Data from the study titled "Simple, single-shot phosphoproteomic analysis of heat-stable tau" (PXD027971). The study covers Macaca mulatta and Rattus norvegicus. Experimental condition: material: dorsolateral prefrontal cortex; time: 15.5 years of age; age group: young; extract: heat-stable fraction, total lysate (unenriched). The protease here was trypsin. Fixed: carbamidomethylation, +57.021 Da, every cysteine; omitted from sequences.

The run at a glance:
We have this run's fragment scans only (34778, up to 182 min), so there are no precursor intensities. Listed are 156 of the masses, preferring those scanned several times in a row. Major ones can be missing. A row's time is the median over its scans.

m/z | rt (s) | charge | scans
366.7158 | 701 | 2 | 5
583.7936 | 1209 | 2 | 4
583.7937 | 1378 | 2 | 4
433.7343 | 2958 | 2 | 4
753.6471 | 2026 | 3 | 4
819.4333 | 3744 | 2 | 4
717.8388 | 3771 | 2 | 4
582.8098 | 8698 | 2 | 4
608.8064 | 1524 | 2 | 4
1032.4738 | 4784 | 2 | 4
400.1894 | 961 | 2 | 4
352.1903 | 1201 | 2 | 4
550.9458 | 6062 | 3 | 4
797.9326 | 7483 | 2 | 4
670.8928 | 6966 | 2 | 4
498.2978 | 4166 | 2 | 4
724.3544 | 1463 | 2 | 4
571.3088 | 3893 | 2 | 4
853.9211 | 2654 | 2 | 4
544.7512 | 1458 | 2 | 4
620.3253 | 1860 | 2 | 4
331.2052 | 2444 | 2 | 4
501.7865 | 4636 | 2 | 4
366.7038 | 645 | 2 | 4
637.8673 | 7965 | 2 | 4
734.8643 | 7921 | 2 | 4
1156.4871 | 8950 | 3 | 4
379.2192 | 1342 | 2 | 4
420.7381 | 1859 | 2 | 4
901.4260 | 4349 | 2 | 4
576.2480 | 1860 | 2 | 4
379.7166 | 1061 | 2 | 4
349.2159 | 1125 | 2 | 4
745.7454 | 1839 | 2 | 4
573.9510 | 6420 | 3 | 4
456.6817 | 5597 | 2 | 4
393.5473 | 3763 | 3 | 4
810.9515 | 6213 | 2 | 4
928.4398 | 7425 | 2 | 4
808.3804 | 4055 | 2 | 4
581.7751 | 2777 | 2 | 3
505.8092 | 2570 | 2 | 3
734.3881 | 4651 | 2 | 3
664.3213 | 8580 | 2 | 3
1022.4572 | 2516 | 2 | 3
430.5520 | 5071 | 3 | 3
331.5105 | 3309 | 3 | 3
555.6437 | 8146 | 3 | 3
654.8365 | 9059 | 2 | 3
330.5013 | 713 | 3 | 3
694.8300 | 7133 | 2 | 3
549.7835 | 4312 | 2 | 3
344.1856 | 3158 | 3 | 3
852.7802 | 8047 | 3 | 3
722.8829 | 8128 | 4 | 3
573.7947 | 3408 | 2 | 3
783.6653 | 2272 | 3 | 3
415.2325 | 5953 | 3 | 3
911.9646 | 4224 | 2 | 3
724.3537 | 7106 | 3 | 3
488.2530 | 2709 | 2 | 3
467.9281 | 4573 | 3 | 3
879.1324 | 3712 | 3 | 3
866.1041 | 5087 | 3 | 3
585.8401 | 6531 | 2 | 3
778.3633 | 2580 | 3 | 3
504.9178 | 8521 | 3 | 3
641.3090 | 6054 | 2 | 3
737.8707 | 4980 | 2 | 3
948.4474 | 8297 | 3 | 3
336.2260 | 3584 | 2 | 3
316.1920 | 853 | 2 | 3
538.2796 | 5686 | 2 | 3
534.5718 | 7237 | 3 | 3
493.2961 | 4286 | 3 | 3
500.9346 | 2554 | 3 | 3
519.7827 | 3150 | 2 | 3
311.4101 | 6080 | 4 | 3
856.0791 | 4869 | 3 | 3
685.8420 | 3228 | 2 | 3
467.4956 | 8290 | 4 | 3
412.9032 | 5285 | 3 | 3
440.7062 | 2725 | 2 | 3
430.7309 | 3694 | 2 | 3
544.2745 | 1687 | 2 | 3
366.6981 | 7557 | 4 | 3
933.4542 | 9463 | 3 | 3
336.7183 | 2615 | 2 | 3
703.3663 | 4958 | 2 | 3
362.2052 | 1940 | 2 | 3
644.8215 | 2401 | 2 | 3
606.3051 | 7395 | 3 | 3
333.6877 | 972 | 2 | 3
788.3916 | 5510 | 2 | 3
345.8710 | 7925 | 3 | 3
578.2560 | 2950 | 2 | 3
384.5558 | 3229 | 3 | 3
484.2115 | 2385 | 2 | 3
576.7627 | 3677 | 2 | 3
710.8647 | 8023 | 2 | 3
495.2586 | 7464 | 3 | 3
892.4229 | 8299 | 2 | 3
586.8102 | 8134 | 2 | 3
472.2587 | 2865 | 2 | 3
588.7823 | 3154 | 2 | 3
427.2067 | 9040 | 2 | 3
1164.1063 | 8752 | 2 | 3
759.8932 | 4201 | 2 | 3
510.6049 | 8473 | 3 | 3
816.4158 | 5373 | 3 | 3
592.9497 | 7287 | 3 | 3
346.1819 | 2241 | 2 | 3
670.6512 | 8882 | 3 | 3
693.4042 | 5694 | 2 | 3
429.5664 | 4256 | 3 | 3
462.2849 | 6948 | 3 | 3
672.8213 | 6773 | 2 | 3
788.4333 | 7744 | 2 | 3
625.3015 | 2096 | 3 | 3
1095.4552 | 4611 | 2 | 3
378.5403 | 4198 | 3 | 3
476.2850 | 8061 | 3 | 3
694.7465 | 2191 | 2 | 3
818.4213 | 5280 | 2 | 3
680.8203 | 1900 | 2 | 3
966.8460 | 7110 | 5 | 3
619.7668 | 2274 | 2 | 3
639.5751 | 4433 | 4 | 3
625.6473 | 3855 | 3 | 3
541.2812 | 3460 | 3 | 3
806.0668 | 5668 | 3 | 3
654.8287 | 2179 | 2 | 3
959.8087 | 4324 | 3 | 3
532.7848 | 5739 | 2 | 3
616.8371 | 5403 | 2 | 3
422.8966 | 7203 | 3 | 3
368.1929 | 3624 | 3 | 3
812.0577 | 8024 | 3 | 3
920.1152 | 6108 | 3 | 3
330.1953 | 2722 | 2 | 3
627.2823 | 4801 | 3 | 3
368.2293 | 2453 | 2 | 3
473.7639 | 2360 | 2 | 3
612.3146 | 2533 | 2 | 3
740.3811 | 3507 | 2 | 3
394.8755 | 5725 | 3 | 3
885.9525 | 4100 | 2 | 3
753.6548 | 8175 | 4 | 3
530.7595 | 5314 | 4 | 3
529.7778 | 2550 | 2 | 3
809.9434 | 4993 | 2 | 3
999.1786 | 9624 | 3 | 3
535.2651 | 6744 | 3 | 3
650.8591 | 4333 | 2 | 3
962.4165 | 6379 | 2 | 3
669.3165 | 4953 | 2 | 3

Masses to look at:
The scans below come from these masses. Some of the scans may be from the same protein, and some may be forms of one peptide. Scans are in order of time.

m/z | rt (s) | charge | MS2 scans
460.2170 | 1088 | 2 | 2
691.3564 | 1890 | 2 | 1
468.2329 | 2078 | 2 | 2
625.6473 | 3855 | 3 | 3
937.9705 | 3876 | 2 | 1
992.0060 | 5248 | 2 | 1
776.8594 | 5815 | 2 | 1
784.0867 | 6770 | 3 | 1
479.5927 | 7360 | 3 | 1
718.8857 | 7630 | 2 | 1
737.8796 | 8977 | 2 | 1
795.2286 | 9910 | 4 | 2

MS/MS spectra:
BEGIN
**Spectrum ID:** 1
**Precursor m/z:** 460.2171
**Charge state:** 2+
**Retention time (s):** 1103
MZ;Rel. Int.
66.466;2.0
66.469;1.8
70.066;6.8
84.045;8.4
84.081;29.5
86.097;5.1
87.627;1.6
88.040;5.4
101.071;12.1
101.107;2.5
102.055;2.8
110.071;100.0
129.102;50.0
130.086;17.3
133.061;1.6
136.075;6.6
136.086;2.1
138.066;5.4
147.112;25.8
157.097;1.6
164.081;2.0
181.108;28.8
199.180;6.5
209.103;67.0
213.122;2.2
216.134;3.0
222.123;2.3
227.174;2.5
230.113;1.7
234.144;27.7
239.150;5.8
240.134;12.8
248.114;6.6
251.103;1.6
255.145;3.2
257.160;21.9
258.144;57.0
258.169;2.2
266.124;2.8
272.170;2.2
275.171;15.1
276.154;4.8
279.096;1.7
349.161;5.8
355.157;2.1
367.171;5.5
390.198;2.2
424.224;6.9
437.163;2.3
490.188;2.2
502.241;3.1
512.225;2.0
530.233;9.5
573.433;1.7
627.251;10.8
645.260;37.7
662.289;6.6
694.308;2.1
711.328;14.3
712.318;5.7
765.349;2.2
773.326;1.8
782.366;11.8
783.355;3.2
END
Peaks accounted for: y_1 at 147.11, y_2 at 275.17, y_3 at 390.20, y_6 at 711.33, y_7 at 782.37, b_2 at 209.10, b_3 at 266.12, b_4 at 367.17, b_5 at 530.23, b_6 at 645.26, b_7 at 773.33, y_1-H2O at 129.10, y_1-NH3 at 130.09, y_2-H2O at 257.16, y_2-NH3 at 258.14, y_6-NH3 at 694.31, b_3-H2O at 248.11, b_4-H2O at 349.16, b_5-H2O at 512.23, b_6-H2O at 627.25, a_2 at 181.11, a_5 at 502.24, int AGT at 230.11, int YD-CO at 251.10, int YD at 279.10, int GTYD at 437.16, Q-NH3 immonium at 84.05, K-NH3 immonium at 84.08, D immonium at 88.04, Q immonium at 101.07, K immonium at 101.11, H immonium at 110.07, Y immonium at 136.08
Best hit: HAGTYDQK
P(correct): 99%
Lower-ranked matches: none found
Source protein: Tubulin polymerization-promoting protein (TPPP, F6YD17)

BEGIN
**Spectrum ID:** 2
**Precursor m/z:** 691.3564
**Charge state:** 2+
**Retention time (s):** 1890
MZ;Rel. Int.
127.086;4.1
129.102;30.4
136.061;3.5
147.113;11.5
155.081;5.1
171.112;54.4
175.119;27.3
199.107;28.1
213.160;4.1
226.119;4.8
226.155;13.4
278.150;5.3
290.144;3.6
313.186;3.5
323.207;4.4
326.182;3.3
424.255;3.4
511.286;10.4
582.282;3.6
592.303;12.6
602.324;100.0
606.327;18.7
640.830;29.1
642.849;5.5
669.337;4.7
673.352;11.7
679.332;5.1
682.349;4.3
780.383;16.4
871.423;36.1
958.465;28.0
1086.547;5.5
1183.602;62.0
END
Peaks accounted for: y_1 at 175.12, y_2 at 290.14, y_5 at 602.32, y_8 at 871.42, y_9 at 958.47, y_10 at 1086.55, y_11 at 1183.60, y_11++ at 592.30, y_12++ at 640.83, b_2 at 199.11, b_4 at 424.26, b_5 at 511.29, b_8 at 780.38, b_3-H2O at 278.15, a_2 at 171.11, p-H2O++ at 682.35, int PG-CO at 127.09, int PG at 155.08, int PK at 226.16, int PKS at 313.19, int PPK at 323.21, int PKSPGD at 582.28
Best hit: TPPKSPGDPSKDR
P(correct): 99%
Lower-ranked matches: none found
Source protein: Tubulin polymerization-promoting protein (TPPP, F6YD17)

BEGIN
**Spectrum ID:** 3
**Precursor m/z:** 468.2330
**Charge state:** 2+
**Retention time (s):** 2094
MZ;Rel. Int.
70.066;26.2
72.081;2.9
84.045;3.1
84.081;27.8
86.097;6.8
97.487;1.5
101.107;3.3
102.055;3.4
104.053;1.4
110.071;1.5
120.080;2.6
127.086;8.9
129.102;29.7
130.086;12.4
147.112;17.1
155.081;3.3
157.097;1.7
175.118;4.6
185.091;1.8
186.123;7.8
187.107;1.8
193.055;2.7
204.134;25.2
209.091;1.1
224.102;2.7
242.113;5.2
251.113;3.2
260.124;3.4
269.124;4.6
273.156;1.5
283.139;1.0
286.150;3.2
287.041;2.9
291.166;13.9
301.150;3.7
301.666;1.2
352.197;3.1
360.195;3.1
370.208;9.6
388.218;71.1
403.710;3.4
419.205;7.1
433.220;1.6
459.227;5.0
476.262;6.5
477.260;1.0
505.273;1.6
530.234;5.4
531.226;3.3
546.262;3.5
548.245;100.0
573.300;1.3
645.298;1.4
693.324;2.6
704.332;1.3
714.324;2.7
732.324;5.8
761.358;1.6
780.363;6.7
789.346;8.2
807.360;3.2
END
Peaks accounted for: y_1 at 147.11, y_2 at 204.13, y_3 at 291.17, y_4 at 388.22, y_7++ at 403.71, b_2 at 286.15, b_3 at 433.22, b_4 at 548.25, b_5 at 645.30, b_6 at 732.32, b_7 at 789.35, y_1-H2O at 129.10, y_1-NH3 at 130.09, y_2-H2O at 186.12, y_2-NH3 at 187.11, y_3-H2O at 273.16, y_4-H2O at 370.21, b_2-NH3 at 269.12, b_4-H2O at 530.23, b_6-H2O at 714.32, a_1 at 102.06, a_6 at 704.33, a_7 at 761.36, p-H2O++ at 459.23, int PS-CO at 157.10, int PS at 185.09, int PSG-H2O at 224.10, int PSG at 242.11, int RFD at 419.21, P immonium at 70.07, E-H2O immonium at 84.05, K-NH3 immonium at 84.08, K immonium at 101.11, F immonium at 120.08
Best hit: ERFDPSGK
P(correct): 99%
Lower-ranked matches: none found
Source protein: Tubulin polymerization-promoting protein (TPPP, F6YD17)

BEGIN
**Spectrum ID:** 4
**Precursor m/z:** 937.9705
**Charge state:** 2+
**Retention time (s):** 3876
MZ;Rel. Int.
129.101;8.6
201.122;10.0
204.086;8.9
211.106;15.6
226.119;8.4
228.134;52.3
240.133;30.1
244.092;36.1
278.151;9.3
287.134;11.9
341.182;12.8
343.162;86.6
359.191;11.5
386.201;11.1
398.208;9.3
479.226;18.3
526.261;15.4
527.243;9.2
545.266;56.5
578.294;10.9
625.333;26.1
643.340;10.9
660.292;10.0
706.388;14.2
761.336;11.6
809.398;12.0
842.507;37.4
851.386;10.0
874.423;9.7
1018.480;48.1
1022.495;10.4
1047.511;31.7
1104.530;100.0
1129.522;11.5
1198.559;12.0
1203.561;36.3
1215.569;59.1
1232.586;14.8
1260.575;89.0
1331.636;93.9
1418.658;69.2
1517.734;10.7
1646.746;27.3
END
Peaks accounted for: y_2 at 278.15, y_4 at 479.23, y_5 at 578.29, y_6 at 706.39, y_9 at 1047.51, y_10 at 1104.53, y_11 at 1232.59, y_15++ at 809.40, b_4 at 359.19, b_7 at 643.34, y_1-H2O at 129.10, y_11-NH3 at 1215.57, b_3-H2O at 240.13, b_4-H2O at 341.18, b_6-H2O at 526.26, b_6-NH3 at 527.24, b_7-H2O at 625.33, int TV at 201.12, int QV at 228.13, int TGQ at 287.13, int VTGQ at 386.20
Best hit: GTVTGQVQGPEDKVNSMK
P(correct): 99%
Lower-ranked matches: none found
Source protein: Acylphosphatase (ACYP2, A0A1D5RJS7)

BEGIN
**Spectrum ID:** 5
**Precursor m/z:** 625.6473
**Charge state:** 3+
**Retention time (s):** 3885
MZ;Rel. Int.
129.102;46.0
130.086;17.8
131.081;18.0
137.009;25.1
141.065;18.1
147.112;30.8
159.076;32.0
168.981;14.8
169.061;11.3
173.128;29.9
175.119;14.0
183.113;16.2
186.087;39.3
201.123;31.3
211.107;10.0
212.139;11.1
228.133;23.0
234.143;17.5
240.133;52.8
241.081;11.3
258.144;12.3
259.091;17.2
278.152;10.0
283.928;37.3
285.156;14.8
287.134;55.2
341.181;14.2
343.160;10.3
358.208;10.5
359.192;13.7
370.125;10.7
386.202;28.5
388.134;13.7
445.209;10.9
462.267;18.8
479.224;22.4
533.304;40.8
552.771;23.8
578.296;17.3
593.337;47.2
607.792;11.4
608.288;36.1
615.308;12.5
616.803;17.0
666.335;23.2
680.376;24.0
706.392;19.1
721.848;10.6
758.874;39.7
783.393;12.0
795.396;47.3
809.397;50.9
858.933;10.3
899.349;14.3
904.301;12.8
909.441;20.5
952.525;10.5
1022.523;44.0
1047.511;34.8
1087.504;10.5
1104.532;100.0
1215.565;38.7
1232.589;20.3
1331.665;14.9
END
Same neutral mass as scan 4, in a different charge state and at about the same time. The peaks in common include scan 4's y_2, y_4, y_5, y_6, y_9, y_10, y_11 and y_15++.
Peaks accounted for: y_1 at 147.11, y_2 at 278.15, y_4 at 479.22, y_5 at 578.30, y_6 at 706.39, y_9 at 1047.51, y_10 at 1104.53, y_10++ at 552.77, y_11 at 1232.59, y_11++ at 616.80, y_12 at 1331.67, y_12++ at 666.34, y_14++ at 758.87, y_15++ at 809.40, y_16++ at 858.93, b_2 at 159.08, b_3 at 258.14, b_4 at 359.19, y_1-H2O at 129.10, y_1-NH3 at 130.09, y_10-NH3 at 1087.50, y_11-NH3 at 1215.57, y_11-H2O++ at 607.79, y_11-NH3++ at 608.29, y_13-NH3++ at 721.85, b_2-H2O at 141.07, b_3-H2O at 240.13, b_4-H2O at 341.18, a_2 at 131.08, int TV-CO at 173.13, int TV-H2O at 183.11, int GQ at 186.09, int TV at 201.12, int QV at 228.13, int GQV at 285.16, int TGQ at 287.13, int VTGQ at 386.20
Best hit: GTVTGQVQGPEDKVNSMK
P(correct): 99%
Lower-ranked matches: none found
Source protein: Acylphosphatase (ACYP2, A0A1D5RJS7)

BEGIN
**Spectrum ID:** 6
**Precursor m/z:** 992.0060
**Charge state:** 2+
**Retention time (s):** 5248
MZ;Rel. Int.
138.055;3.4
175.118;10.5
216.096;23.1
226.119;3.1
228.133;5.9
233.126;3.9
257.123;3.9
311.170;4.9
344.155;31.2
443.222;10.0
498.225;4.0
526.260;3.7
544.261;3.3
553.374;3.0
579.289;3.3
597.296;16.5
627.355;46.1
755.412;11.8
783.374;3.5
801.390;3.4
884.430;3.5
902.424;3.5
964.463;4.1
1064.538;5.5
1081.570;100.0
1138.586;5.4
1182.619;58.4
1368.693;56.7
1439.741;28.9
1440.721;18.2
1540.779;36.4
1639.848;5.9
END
Peaks accounted for: y_1 at 175.12, y_6 at 627.36, y_7 at 755.41, y_10 at 1081.57, y_11 at 1182.62, y_12 at 1368.69, y_13 at 1439.74, y_14 at 1540.78, y_15 at 1639.85, b_2 at 216.10, b_3 at 344.16, b_4 at 443.22, b_7 at 801.39, b_8 at 902.42, y_10-NH3 at 1064.54, b_5-H2O at 526.26, b_6-H2O at 597.30, b_7-H2O at 783.37, b_8-H2O at 884.43, int QP at 226.12, int QV at 228.13, int QQ at 257.12
Best hit: SQQVTAWTPTQQPGGQLR
P(correct): 99%
Lower-ranked matches: none found
Source protein: WAS/WASL interacting protein family member 3 (WIPF3, A0A1D5RB54)

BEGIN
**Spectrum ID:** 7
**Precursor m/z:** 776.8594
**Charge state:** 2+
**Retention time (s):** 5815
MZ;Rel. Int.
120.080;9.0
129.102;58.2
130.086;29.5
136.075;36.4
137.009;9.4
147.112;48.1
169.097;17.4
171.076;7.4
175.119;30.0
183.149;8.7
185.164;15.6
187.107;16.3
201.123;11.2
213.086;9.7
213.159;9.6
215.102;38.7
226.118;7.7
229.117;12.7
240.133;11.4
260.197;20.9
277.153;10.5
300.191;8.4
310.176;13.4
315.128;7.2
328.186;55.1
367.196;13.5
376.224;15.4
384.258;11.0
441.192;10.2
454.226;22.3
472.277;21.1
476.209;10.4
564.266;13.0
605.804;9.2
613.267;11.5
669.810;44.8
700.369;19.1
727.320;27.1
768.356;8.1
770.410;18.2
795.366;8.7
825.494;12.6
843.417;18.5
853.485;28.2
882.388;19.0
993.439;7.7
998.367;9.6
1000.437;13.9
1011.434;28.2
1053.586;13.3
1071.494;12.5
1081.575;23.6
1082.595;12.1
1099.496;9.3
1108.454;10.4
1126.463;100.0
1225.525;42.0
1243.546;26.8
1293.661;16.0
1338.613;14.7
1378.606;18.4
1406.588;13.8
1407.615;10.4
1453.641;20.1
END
Peaks accounted for: none made
Best hit: unknown

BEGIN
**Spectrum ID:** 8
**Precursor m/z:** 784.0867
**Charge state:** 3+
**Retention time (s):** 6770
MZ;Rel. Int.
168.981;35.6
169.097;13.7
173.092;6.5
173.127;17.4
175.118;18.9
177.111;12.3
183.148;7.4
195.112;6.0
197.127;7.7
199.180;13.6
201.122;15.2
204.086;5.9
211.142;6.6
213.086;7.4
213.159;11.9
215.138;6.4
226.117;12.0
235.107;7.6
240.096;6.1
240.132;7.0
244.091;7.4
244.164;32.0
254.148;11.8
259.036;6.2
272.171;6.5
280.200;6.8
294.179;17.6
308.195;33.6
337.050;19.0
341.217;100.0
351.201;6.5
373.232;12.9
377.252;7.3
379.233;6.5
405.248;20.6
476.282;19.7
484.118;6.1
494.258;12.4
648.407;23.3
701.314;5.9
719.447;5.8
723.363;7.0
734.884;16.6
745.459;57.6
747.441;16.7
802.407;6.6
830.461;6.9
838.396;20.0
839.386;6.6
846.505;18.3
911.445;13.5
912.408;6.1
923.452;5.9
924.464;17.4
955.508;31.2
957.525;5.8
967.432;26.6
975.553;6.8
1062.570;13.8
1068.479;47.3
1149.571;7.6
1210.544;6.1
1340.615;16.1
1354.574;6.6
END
Peaks accounted for: y_2 at 244.16, y_3 at 341.22, y_6 at 648.41, y_7 at 745.46, y_7++ at 373.23, y_8 at 846.51, y_9 at 975.55, y_10 at 1062.57, y_19++ at 955.51, b_8 at 747.44, y_9-H2O at 957.53, b_3-H2O at 254.15, b_4-H2O at 351.20, a_8 at 719.45, int PGA at 226.12, int PPL at 308.20, int LPAP at 379.23, int PPLP at 405.25, int PAPPL at 476.28
Best hit: ASLPAPPLPGANNSSETPPPLPPK selected as M+1
P(correct): 85%
Lower-ranked matches: none found
Source protein: WAS/WASL interacting protein family member 3 (WIPF3, A0A1D5RB54)

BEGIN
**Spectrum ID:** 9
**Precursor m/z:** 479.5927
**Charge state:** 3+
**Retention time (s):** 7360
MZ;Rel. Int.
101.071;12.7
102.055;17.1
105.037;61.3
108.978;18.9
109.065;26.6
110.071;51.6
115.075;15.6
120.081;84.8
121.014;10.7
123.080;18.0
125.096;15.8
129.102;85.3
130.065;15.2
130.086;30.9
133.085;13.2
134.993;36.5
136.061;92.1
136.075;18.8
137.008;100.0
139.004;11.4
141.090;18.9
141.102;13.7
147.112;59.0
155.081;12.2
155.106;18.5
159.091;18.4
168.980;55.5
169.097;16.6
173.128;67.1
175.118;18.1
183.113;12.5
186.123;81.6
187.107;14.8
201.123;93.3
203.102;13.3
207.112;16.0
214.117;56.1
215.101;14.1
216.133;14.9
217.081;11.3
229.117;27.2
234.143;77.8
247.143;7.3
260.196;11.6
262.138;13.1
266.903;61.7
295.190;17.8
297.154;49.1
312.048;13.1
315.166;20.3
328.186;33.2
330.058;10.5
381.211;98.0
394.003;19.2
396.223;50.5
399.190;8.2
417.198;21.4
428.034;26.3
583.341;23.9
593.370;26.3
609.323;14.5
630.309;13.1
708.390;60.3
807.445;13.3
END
Peaks accounted for: y_1 at 147.11, y_2 at 234.14, y_3 at 381.21, y_6 at 708.39, b_2 at 214.12, b_3 at 315.17, b_6 at 630.31, y_1-H2O at 129.10, y_1-NH3 at 130.09, y_2-H2O at 216.13, y_2-NH3++ at 109.07, b_3-H2O at 297.15, b_4-H2O at 396.22, a_2 at 186.12, int VDI at 328.19, int TVTD at 417.20, F immonium at 120.08
Best hit: NVTVTDVDIVFSK
P(correct): 99%
Lower-ranked matches: none found
Source protein: Tubulin polymerization-promoting protein (TPPP, F6YD17)

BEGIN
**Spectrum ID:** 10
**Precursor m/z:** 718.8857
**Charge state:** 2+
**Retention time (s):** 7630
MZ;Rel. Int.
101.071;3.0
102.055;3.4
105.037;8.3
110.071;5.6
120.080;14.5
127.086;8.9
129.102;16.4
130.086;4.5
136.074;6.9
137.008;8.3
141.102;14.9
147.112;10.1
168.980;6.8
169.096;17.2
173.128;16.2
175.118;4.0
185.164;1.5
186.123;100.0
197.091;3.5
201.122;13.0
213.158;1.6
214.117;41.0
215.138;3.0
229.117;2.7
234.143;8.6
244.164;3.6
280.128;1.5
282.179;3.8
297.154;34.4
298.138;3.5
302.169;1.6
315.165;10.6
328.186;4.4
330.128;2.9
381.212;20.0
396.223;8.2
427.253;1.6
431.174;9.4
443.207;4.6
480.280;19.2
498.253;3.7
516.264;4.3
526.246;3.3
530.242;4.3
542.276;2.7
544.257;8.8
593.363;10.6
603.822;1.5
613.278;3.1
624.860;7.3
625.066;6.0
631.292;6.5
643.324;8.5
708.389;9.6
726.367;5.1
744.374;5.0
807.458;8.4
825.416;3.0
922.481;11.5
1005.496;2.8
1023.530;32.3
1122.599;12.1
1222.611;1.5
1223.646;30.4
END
Same neutral mass as scan 9, in a different charge state, but 5 min later. The peaks in common include that scan's b_2, b_3, y_1, y_2, y_3 and y_6.
Peaks accounted for: y_1 at 147.11, y_2 at 234.14, y_3 at 381.21, y_4 at 480.28, y_5 at 593.36, y_6 at 708.39, y_7 at 807.46, y_8 at 922.48, y_9 at 1023.53, y_10 at 1122.60, y_11 at 1223.65, b_2 at 214.12, b_3 at 315.17, y_1-H2O at 129.10, y_1-NH3 at 130.09, b_2-NH3 at 197.09, b_3-H2O at 297.15, b_3-NH3 at 298.14, b_4-H2O at 396.22, b_5-NH3 at 498.25, b_6-NH3 at 613.28, a_2 at 186.12, int VT-CO at 173.13, int IV-CO at 185.16, int VT at 201.12, int IV at 213.16, int DI at 229.12, int TVT at 302.17, int VDI at 328.19, int DVD at 330.13, int VDIV at 427.25, int TDVD at 431.17, F immonium at 120.08
Best hit: NVTVTDVDIVFSK
P(correct): 99%
Lower-ranked matches: none found
Source protein: Tubulin polymerization-promoting protein (TPPP, F6YD17)

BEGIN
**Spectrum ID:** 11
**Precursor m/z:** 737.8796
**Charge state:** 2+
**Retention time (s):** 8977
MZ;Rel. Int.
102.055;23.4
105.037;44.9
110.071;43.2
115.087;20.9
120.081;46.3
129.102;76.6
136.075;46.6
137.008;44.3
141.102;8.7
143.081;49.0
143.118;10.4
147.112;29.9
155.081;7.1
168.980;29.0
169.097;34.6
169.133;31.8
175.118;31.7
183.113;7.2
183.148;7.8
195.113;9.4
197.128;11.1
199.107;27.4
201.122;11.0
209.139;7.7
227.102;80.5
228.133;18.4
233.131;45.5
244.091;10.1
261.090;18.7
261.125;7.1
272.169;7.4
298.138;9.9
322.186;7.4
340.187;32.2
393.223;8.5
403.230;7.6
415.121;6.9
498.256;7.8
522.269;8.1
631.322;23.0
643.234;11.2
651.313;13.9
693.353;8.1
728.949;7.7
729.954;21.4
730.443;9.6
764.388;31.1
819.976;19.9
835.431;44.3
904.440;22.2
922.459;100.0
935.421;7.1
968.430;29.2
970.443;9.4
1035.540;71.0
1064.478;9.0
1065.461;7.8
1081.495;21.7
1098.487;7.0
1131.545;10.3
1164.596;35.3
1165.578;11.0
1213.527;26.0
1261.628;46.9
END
Peaks accounted for: y_1 at 175.12, y_2 at 322.19, y_3 at 393.22, y_4 at 522.27, y_5 at 651.31, y_6 at 764.39, y_7 at 835.43, y_8 at 922.46, y_9 at 1035.54, y_10 at 1164.60, y_11 at 1261.63, y_11++ at 631.32, b_2 at 143.08, y_8-H2O at 904.44, b_8-H2O at 693.35, a_2 at 115.09, int APE at 298.14, int PEL at 340.19, int PELSA at 498.26, E immonium at 102.06, F immonium at 120.08
Best hit: AAAPELSALEEAFR
P(correct): 99%
Lower-ranked matches: none found
Source protein: Tubulin polymerization-promoting protein (TPPP, F6YD17)

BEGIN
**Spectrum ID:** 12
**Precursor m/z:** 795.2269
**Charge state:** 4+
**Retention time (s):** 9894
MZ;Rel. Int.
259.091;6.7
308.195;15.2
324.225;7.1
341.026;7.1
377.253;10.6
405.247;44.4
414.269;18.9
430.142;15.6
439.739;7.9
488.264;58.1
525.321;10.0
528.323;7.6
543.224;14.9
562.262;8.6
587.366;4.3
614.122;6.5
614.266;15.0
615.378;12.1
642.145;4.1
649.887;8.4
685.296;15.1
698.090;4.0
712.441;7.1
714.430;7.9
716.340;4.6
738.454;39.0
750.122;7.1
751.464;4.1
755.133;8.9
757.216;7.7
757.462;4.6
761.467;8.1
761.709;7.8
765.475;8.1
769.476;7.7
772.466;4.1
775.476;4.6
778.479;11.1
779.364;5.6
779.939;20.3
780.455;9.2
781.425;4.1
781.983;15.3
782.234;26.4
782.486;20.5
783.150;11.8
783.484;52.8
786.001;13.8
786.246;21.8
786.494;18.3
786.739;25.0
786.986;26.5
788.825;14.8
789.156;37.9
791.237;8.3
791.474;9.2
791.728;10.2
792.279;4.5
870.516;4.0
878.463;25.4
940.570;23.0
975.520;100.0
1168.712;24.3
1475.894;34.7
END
Peaks accounted for: y_4 at 414.27, y_7 at 781.43, y_8 at 878.46, y_8++ at 439.74, y_9 at 975.52, y_9++ at 488.26, y_12++ at 649.89, b_10++ at 528.32, b_11 at 1168.71, b_14 at 1475.89, b_14++ at 738.45, b_15++ at 786.99, b_18++ at 940.57, b_15-NH3++ at 778.48, int LPP at 308.20, int LPL at 324.23, int PPIP at 405.25, int PPFGY at 562.26, int PIPPPL at 615.38
Best hit: AVKPQLAPLHLPPIPPPLPLLPPFGYPGLK
P(correct): 90%
Lower-ranked matches: none found
Source protein: WAS/WASL interacting protein family member 3 (WIPF3, A0A1D5RB54)

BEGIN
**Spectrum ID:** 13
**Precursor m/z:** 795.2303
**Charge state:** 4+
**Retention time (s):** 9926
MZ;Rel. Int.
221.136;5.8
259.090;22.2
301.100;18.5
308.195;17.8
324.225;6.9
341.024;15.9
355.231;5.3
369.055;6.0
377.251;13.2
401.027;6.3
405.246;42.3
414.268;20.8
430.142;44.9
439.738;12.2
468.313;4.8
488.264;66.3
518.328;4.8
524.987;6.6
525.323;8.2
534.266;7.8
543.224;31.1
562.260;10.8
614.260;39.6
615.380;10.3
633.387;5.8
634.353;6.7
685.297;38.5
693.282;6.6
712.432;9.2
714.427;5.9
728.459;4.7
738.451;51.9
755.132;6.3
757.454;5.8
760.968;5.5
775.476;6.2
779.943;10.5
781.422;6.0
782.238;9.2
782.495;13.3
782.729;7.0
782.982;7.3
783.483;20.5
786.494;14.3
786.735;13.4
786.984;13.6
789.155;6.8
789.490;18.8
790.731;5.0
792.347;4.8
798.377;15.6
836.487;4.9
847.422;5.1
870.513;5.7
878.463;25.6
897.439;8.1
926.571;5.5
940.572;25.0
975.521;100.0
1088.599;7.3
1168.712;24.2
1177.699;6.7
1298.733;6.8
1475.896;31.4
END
Same precursor as scan 12. Shared peaks include scan 12's b_15++, b_18++, y_4, y_7, y_8, y_8++, y_9 and y_9++.
Peaks accounted for: y_4 at 414.27, y_6 at 634.35, y_7 at 781.42, y_8 at 878.46, y_8++ at 439.74, y_9 at 975.52, y_9++ at 488.26, y_10 at 1088.60, y_12 at 1298.73, b_11 at 1168.71, b_12++ at 633.39, b_14 at 1475.90, b_14++ at 738.45, b_15++ at 786.98, b_15+++ at 524.99, b_18++ at 940.57, int LPP at 308.20, int LPL at 324.23, int PPIP at 405.25, int PPLPL at 518.33, int PPFGY at 562.26, int PIPPPL at 615.38, b_15+++ 13C at 525.32
Best hit: AVKPQLAPLHLPPIPPPLPLLPPFGYPGLK
P(correct): 90%
Lower-ranked matches: none found
Source protein: WAS/WASL interacting protein family member 3 (WIPF3, A0A1D5RB54)

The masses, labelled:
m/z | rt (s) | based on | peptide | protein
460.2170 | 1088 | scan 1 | HAGTYDQK | TPPP
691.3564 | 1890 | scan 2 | TPPKSPGDPSKDR | TPPP
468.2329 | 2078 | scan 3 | ERFDPSGK | TPPP
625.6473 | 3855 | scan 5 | GTVTGQVQGPEDKVNSMK | ACYP2
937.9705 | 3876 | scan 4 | GTVTGQVQGPEDKVNSMK | ACYP2
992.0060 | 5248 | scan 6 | SQQVTAWTPTQQPGGQLR | WIPF3
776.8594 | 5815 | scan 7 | unassigned | -
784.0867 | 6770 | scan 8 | ASLPAPPLPGANNSSETPPPLPPK selected as M+1 | WIPF3
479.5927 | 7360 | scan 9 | NVTVTDVDIVFSK | TPPP
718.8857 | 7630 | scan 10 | NVTVTDVDIVFSK | TPPP
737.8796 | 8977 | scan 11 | AAAPELSALEEAFR | TPPP
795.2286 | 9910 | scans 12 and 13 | AVKPQLAPLHLPPIPPPLPLLPPFGYPGLK | WIPF3

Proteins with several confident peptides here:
- Scans 1, 2, 3, 9, 10 and 11: 5 peptides of Tubulin polymerization-promoting protein (TPPP, F6YD17). These scans cover residues 14-26, 43-56, 90-102, 178-185 and 207-214 of its 219 residues.
- Scans 6, 8, 12 and 13: 3 peptides of WAS/WASL interacting protein family member 3 (WIPF3, A0A1D5RB54). These scans cover residues 247-276, 306-329 and 392-409 of its 483 residues.